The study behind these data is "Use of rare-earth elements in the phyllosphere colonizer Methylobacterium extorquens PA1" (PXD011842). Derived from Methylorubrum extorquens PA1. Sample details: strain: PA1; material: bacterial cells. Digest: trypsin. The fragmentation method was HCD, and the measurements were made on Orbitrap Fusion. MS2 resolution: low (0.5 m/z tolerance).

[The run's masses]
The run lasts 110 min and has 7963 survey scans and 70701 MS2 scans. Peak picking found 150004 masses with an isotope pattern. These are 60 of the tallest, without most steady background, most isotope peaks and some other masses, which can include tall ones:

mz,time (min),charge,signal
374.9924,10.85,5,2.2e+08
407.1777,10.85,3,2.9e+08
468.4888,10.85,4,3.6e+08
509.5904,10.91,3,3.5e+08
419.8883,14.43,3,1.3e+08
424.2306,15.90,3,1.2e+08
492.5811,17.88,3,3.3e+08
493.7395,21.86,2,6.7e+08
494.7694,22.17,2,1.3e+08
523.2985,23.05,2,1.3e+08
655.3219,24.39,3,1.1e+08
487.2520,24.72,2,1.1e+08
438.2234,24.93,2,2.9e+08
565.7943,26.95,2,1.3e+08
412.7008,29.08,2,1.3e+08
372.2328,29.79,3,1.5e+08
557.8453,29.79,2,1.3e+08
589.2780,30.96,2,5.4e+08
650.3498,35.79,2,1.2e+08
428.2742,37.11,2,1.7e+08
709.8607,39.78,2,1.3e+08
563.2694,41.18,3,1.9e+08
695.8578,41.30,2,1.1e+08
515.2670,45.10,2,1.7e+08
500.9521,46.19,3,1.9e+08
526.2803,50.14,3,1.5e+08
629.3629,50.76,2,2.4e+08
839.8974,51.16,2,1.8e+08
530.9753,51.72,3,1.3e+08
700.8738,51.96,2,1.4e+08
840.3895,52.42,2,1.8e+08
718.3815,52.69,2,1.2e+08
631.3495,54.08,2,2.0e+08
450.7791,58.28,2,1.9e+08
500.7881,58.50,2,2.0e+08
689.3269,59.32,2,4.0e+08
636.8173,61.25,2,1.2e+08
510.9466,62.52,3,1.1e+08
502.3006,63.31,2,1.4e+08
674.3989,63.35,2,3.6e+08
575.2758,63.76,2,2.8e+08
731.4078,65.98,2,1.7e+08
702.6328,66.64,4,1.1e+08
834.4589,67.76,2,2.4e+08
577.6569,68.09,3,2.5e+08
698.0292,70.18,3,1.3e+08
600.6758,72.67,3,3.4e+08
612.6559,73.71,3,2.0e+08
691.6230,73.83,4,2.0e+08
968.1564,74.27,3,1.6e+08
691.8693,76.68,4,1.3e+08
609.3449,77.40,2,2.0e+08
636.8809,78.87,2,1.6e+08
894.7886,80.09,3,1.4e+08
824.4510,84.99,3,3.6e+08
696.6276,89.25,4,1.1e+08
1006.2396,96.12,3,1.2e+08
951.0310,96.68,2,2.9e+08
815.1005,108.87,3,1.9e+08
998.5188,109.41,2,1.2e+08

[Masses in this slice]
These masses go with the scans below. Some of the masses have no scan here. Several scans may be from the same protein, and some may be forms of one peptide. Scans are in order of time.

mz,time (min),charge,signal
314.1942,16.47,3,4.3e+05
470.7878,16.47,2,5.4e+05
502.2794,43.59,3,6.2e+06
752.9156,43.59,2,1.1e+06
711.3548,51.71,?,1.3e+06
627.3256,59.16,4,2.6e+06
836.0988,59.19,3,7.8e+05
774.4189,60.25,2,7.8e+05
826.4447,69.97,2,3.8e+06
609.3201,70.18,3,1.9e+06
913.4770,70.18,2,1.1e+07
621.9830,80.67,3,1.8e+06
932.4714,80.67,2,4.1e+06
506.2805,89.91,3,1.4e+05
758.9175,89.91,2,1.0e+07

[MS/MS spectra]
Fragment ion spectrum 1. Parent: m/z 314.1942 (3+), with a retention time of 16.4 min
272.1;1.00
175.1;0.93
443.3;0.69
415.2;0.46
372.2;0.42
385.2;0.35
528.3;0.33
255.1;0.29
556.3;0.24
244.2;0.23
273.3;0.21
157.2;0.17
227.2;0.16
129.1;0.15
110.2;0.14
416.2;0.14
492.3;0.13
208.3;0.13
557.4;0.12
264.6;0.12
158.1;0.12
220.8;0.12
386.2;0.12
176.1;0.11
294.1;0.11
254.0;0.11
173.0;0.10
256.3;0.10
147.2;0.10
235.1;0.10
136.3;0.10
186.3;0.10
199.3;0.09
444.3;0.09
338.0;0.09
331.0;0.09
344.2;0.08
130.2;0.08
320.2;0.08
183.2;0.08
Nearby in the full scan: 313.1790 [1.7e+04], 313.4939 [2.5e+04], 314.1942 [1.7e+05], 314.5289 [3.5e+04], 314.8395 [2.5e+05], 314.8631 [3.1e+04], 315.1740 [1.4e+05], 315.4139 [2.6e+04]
Assigned peaks: 175.1 -> y1, 227.2 -> b2-17, 244.2 -> b2, 255.1 -> y2-17, 272.1 -> y2, 344.2 -> a3, 372.2 -> b3, 385.2 -> y3, 386.2 -> y3+i, 443.3 -> b4, 444.3 -> b4+i, 556.3 -> b5
Hits:
#1 SRQALLPR [99%]
From: Sulfite reductase [NADPH] flavoprotein alpha-component (Mchl_2512, B7L0Y3, Methylorubrum extorquens)

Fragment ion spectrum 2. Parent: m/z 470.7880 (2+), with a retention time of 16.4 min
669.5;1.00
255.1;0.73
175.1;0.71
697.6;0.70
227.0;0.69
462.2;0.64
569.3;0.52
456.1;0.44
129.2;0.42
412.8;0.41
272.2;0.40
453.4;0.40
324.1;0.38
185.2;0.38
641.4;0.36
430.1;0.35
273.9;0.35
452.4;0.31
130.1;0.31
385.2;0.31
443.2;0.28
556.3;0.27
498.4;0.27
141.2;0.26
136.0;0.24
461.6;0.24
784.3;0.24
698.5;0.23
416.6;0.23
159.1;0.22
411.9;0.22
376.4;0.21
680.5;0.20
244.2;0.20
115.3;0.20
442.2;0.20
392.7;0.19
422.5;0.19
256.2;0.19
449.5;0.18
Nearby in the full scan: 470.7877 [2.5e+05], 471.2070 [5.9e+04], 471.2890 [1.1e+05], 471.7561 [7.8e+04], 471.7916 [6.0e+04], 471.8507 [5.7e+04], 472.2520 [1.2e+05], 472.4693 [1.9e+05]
The same neutral mass as scan 1, at another charge and at about the same time. Shared peaks include that scan's b2, b4, b5, y1, y2 and y3.
Assigned peaks: 175.1 -> y1, 227.0 -> b2-17, 244.2 -> b2, 272.2 -> y2, 385.2 -> y3, 443.2 -> b4, 462.2 -> parent-18(2+), 498.4 -> y4, 556.3 -> b5, 569.3 -> y5, 669.5 -> b6, 697.6 -> y6, 698.5 -> y6+i
Hits:
#1 SRQALLPR [99%]
From: Sulfite reductase [NADPH] flavoprotein alpha-component (Mchl_2512, B7L0Y3, Methylorubrum extorquens)

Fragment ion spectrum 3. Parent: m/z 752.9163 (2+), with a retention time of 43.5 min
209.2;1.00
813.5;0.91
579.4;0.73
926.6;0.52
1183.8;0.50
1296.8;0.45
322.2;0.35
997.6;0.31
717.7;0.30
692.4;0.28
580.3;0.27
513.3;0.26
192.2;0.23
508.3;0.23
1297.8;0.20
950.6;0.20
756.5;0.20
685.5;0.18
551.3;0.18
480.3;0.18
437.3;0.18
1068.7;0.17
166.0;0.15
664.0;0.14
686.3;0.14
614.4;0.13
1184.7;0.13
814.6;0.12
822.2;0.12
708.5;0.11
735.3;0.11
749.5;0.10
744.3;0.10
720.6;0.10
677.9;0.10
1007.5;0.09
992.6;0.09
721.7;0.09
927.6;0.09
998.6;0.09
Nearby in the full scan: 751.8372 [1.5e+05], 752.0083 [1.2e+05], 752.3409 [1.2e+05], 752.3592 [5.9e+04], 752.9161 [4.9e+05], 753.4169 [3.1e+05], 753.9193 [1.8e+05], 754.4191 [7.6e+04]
Assigned peaks: 192.2 -> b2-17, 209.2 -> b2, 322.2 -> b3, 437.3 -> b4, 480.3 -> a5, 508.3 -> b5, 513.3 -> y4, 551.3 -> a6, 579.4 -> b6, 580.3 -> b6+i, 614.4 -> y5, 685.5 -> y6, 692.4 -> b7, 708.5 -> y14-18(2+), 717.7 -> y14(2+), 744.3 -> parent-18(2+), 749.5 -> b8, 756.5 -> y7, 813.5 -> y8, 814.6 -> y8+i, 926.6 -> y9, 927.6 -> y9+i, 992.6 -> b11, 997.6 -> y10, 998.6 -> y10+i, 1068.7 -> y11, 1183.8 -> y12, 1296.8 -> y13, 1297.8 -> y13+i
Hits:
#1 AHLDAALGAATPIQR [99%]
From: Sulfite reductase [NADPH] flavoprotein alpha-component (Mchl_2512, B7L0Y3, Methylorubrum extorquens)

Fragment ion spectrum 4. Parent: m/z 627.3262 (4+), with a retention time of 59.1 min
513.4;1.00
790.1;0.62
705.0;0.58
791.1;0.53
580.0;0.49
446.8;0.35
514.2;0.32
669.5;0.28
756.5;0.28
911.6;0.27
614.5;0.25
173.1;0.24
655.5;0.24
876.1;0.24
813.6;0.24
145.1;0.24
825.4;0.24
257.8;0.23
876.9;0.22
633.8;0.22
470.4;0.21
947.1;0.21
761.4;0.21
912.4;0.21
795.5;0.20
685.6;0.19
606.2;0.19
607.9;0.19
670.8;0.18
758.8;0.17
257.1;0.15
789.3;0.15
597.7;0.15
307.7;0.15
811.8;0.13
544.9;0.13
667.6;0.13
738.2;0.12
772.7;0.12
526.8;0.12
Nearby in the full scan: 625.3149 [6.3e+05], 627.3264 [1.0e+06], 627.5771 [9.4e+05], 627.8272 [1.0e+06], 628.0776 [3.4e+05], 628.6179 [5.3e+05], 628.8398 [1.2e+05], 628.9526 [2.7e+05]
Relative to scan 3, this peptide measures about 1001.46 Da heavier. The peaks in common include scan 3's y4, y5, y6, y7 and y8.
Assigned peaks: 145.1 -> a2, 173.1 -> b2, 307.7 -> y5(2+), 513.4 -> y4, 514.2 -> y4+i, 597.7 -> y17(3+), 614.5 -> y5, 685.6 -> y6, 756.5 -> y7, 795.5 -> y8-18, 813.6 -> y8, 876.1 -> b17(2+), 911.6 -> b18(2+), 947.1 -> b19(2+)
Hits:
#1 TAPFGDQERAHLDAALGAATPIQR [90%]
From: Sulfite reductase [NADPH] flavoprotein alpha-component (Mchl_2512, B7L0Y3, Methylorubrum extorquens)

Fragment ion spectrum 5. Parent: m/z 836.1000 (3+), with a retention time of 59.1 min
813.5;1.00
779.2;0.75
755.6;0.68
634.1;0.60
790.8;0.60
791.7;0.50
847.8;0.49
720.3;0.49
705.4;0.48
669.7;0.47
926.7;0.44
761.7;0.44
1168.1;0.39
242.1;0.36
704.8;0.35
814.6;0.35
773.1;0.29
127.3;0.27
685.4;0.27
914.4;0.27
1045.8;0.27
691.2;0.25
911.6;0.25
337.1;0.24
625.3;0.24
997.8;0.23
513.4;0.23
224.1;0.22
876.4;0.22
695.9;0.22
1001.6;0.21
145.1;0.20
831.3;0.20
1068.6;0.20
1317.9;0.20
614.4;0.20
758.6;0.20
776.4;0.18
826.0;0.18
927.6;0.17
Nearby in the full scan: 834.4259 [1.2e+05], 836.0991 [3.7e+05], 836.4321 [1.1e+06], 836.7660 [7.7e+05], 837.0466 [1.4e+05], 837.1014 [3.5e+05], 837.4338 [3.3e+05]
Same neutral mass as scan 4, in a different charge state and at about the same time. The peaks in common include that scan's b17(2+), b18(2+), y4, y5, y6 and y8.
Assigned peaks: 145.1 -> a2, 242.1 -> a3, 513.4 -> y4, 614.4 -> y5, 685.4 -> y6, 720.3 -> b13(2+), 755.6 -> b14(2+), 779.2 -> y22(3+), 790.8 -> b15(2+), 813.5 -> y8, 814.6 -> y8+i, 831.3 -> y16(2+), 847.8 -> b16(2+), 876.4 -> b17(2+), 911.6 -> b18(2+), 926.7 -> y9, 927.6 -> y9+i, 997.8 -> b20(2+) or y10, 1045.8 -> y20(2+), 1068.6 -> y11
Hits:
#1 TAPFGDQERAHLDAALGAATPIQR [90%]
From: Sulfite reductase [NADPH] flavoprotein alpha-component (Mchl_2512, B7L0Y3, Methylorubrum extorquens)

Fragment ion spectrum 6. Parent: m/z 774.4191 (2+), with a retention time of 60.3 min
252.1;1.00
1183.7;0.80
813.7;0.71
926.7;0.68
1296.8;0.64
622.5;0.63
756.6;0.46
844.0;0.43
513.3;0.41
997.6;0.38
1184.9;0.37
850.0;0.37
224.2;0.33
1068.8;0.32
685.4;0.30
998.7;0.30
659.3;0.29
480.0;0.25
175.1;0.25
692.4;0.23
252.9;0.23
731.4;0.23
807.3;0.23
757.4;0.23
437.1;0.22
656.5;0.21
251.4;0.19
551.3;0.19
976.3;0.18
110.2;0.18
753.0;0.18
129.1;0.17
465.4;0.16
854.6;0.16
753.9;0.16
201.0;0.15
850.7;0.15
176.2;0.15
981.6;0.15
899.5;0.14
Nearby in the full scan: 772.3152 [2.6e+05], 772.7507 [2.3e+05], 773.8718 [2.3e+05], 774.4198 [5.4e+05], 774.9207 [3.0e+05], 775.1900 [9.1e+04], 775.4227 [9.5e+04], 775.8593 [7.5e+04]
Against scan 3, the neutral mass is about 43.01 Da heavier. The peaks in common include scan 3's y6, y7, y8, y9, y10, y11, y12 and y13. Shifted by that mass: that scan's b2 to 252.1, b4 to 480.0, b5 to 551.3, b6 to 622.5.
Assigned peaks: 110.2 -> immonium H, 175.1 -> y1, 224.2 -> a2, 252.1 -> b2, 480.0 -> b4, 513.3 -> y4, 551.3 -> b5, 622.5 -> b6, 685.4 -> y6, 756.6 -> y7, 813.7 -> y8, 926.7 -> y9, 997.6 -> y10, 998.7 -> y10+i, 1068.8 -> y11, 1183.7 -> y12, 1184.9 -> y12+i, 1296.8 -> y13
Hits:
#1 (carb)-AHLDAALGAATPIQR [85%]
From: Sulfite reductase [NADPH] flavoprotein alpha-component (Mchl_2512, B7L0Y3, Methylorubrum extorquens)

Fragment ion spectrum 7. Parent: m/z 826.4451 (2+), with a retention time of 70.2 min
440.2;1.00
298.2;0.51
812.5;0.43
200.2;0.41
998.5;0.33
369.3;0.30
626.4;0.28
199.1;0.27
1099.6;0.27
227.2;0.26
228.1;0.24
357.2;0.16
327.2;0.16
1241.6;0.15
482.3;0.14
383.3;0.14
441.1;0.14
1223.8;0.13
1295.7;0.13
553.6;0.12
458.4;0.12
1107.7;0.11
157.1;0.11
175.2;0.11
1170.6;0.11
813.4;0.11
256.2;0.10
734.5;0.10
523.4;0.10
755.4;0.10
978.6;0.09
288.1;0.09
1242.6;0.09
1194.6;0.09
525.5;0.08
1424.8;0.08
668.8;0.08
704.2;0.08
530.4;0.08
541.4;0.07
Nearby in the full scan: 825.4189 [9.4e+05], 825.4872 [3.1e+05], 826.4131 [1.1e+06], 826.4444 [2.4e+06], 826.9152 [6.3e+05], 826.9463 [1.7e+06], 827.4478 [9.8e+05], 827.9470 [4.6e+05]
Assigned peaks: 157.1 -> y1-18, 175.2 -> y1, 199.1 -> a2, 227.2 -> b2, 298.2 -> b3, 383.3 -> a4, 440.2 -> y4, 441.1 -> y4+i, 482.3 -> b5, 525.5 -> a6, 541.4 -> y10-18(2+), 553.6 -> b6, 626.4 -> y6, 755.4 -> y7, 812.5 -> y8, 813.4 -> y8+i, 998.5 -> y9, 1099.6 -> y10, 1170.6 -> y11, 1194.6 -> b12-18, 1241.6 -> y12, 1242.6 -> y12+i
Hits:
#1 LIAIAATWGEGEPPAR [99%]
From: Sulfite reductase [NADPH] flavoprotein alpha-component (Mchl_2512, B7L0Y3, Methylorubrum extorquens)

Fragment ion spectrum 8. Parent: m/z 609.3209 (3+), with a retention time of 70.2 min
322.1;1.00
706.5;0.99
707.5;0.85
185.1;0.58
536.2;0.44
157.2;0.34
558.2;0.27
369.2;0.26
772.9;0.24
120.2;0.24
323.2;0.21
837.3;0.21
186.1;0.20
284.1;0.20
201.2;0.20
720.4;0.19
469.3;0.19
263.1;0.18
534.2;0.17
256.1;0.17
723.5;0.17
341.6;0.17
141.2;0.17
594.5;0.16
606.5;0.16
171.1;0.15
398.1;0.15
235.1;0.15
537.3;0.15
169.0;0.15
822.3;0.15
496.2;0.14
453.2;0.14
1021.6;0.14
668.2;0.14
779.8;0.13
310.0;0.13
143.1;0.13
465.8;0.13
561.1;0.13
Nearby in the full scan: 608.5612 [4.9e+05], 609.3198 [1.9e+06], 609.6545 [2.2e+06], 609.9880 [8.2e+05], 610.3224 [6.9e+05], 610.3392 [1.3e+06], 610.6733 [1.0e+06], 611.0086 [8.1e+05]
Assigned peaks: 120.2 -> immonium F, 157.2 -> a2, 185.1 -> b2, 256.1 -> b3, 322.1 -> y2, 536.2 -> y4, 537.3 -> y4+i, 561.1 -> b12(2+), 706.5 -> y6, 1021.6 -> b11
Hits:
#1 ALAPAEAPADNVVAVDFR [90%]
From: a variant or close relative of Sulfite reductase [NADPH] flavoprotein alpha-component (Mchl_2512, B7L0Y3, Methylorubrum extorquens)

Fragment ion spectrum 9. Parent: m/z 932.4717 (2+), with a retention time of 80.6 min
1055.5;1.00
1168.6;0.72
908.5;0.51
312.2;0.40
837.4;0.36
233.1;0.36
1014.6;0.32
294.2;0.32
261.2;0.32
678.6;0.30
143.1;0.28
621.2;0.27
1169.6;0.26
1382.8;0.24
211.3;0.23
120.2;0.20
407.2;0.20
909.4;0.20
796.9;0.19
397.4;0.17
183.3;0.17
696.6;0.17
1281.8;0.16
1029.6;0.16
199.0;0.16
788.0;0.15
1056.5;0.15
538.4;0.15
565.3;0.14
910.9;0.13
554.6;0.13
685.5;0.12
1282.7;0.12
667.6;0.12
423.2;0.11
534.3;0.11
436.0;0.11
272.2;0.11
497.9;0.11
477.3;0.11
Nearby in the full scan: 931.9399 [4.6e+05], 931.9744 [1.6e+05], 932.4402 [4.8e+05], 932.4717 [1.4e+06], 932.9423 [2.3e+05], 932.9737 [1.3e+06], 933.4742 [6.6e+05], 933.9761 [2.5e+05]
Assigned peaks: 120.2 -> immonium F, 143.1 -> b2, 272.2 -> b3, 477.3 -> y4, 534.3 -> y5, 565.3 -> b6-18, 621.2 -> y6, 678.6 -> b7-18, 696.6 -> b7, 788.0 -> y15-18(2+), 796.9 -> y15(2+), 837.4 -> y8, 908.5 -> y9, 909.4 -> y9+i, 1055.5 -> y10, 1056.5 -> y10+i, 1168.6 -> y11, 1169.6 -> y11+i, 1281.8 -> y12, 1282.7 -> y12+i, 1382.8 -> y13
Hits:
#1 AAEPLTILFASESGNSEK [99%]
From: Sulfite reductase [NADPH] flavoprotein alpha-component (Mchl_2512, B7L0Y3, Methylorubrum extorquens)

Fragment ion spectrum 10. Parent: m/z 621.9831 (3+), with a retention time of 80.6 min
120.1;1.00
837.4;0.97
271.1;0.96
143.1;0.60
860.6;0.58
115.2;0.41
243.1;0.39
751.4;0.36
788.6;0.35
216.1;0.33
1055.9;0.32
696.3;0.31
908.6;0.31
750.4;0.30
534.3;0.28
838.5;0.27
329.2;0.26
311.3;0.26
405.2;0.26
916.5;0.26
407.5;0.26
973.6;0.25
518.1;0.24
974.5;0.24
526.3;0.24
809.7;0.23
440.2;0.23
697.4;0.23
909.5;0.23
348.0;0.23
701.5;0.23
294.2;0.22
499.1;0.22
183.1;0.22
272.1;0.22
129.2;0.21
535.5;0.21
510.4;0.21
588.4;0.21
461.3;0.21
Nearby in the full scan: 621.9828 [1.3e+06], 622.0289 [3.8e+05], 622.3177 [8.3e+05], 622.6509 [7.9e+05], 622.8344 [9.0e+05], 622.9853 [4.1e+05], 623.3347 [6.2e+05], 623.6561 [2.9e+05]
Same neutral mass as scan 9, at another charge and at about the same time. The peaks in common include scan 9's b2, b7, y5, y8 and y9.
Assigned peaks: 115.2 -> a2, 120.1 -> immonium F, 129.2 -> y1-18, 143.1 -> b2, 311.3 -> y6(2+), 534.3 -> y5, 696.3 -> b7, 750.4 -> y7, 751.4 -> b15(2+), 837.4 -> y8, 838.5 -> y8+i, 908.6 -> y9
Hits:
#1 AAEPLTILFASESGNSEK [99%]
From: Sulfite reductase [NADPH] flavoprotein alpha-component (Mchl_2512, B7L0Y3, Methylorubrum extorquens)

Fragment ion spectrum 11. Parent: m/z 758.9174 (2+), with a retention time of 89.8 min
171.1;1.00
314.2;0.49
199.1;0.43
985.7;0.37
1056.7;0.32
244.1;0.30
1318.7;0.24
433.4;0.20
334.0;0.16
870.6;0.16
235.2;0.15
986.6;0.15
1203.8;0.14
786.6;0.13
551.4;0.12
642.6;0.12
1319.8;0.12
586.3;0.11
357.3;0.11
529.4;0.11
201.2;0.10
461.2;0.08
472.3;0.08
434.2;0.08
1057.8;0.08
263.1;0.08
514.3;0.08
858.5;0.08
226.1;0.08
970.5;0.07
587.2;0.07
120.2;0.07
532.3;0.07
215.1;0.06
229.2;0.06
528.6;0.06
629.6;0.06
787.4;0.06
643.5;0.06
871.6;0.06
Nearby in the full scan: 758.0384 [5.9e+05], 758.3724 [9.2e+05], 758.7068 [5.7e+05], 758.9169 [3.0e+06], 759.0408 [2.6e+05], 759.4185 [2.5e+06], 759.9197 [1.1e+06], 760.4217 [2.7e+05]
Assigned peaks: 120.2 -> immonium F, 171.1 -> a2, 199.1 -> b2, 226.1 -> y2-18, 244.1 -> y2, 314.2 -> b3, 357.3 -> y3, 433.4 -> a4, 461.2 -> b4, 514.3 -> b5-18, 529.4 -> y5, 532.3 -> b5, 629.6 -> b6-18, 642.6 -> y6, 643.5 -> y6+i, 870.6 -> y8, 871.6 -> y8+i, 970.5 -> b9-18, 985.7 -> y9, 986.6 -> y9+i, 1056.7 -> y10, 1057.8 -> y10+i, 1203.8 -> y11, 1318.7 -> y12, 1319.8 -> y12+i
Hits:
#1 VVDFADLDLATLPK [99%]
From: Sulfite reductase [NADPH] flavoprotein alpha-component (Mchl_2512, B7L0Y3, Methylorubrum extorquens)

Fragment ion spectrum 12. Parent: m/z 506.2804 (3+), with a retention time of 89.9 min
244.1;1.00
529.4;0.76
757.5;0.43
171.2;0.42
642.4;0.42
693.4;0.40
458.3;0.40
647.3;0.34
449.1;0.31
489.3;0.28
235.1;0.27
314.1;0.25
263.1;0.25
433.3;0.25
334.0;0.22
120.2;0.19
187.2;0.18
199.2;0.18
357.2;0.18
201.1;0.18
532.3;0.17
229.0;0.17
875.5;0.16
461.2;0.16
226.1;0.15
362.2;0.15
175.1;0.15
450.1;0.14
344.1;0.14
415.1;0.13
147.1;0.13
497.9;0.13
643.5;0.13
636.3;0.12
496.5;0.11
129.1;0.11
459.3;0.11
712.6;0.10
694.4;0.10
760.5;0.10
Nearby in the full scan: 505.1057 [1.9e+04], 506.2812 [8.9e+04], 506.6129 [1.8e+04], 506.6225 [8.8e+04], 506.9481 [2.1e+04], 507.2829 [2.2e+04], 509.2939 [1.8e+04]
Same neutral mass as scan 11, in a different charge state and at about the same time. The peaks in common include scan 11's b2, b3, b4, b5, y2, y3, y5 and y6.
Assigned peaks: 120.2 -> immonium F, 129.1 -> y1-18, 147.1 -> y1, 171.2 -> a2, 199.2 -> b2, 226.1 -> y2-18, 244.1 -> y2, 314.1 -> b3, 357.2 -> y3, 458.3 -> y4, 459.3 -> y4+i, 461.2 -> b4, 529.4 -> y5, 532.3 -> b5, 642.4 -> y6, 643.5 -> y6+i, 647.3 -> b6, 757.5 -> y7, 760.5 -> b7, 875.5 -> b8
Hits:
#1 VVDFADLDLATLPK [99%]
From: Sulfite reductase [NADPH] flavoprotein alpha-component (Mchl_2512, B7L0Y3, Methylorubrum extorquens)

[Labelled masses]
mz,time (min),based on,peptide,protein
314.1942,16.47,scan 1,SRQALLPR,Sulfite reductase [NADPH] flavoprotein alpha-component (B7L0Y3)
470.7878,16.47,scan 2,SRQALLPR,Sulfite reductase [NADPH] flavoprotein alpha-component (B7L0Y3)
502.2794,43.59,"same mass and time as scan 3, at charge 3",AHLDAALGAATPIQR,Sulfite reductase [NADPH] flavoprotein alpha-component (B7L0Y3)
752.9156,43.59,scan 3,AHLDAALGAATPIQR,Sulfite reductase [NADPH] flavoprotein alpha-component (B7L0Y3)
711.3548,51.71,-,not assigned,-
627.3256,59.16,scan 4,TAPFGDQERAHLDAALGAATPIQR,Sulfite reductase [NADPH] flavoprotein alpha-component (B7L0Y3)
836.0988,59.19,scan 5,TAPFGDQERAHLDAALGAATPIQR,Sulfite reductase [NADPH] flavoprotein alpha-component (B7L0Y3)
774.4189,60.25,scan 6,(carb)-AHLDAALGAATPIQR,Sulfite reductase [NADPH] flavoprotein alpha-component (B7L0Y3)
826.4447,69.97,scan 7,LIAIAATWGEGEPPAR,Sulfite reductase [NADPH] flavoprotein alpha-component (B7L0Y3)
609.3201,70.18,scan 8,ALAPAEAPADNVVAVDFR,a variant or close relative of Sulfite reductase [NADPH] flavoprotein alpha-component (B7L0Y3)
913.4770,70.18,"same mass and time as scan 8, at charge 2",ALAPAEAPADNVVAVDFR,a variant or close relative of Sulfite reductase [NADPH] flavoprotein alpha-component (B7L0Y3)
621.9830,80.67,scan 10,AAEPLTILFASESGNSEK,Sulfite reductase [NADPH] flavoprotein alpha-component (B7L0Y3)
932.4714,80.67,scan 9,AAEPLTILFASESGNSEK,Sulfite reductase [NADPH] flavoprotein alpha-component (B7L0Y3)
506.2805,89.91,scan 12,VVDFADLDLATLPK,Sulfite reductase [NADPH] flavoprotein alpha-component (B7L0Y3)
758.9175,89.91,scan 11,VVDFADLDLATLPK,Sulfite reductase [NADPH] flavoprotein alpha-component (B7L0Y3)

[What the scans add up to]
- Scans 1, 2, 3, 4, 5, 6, 7, 8, 9, 10, 11 and 12: 7 peptides of Sulfite reductase [NADPH] flavoprotein alpha-component (Mchl_2512, B7L0Y3, Methylorubrum extorquens) or of its close relatives.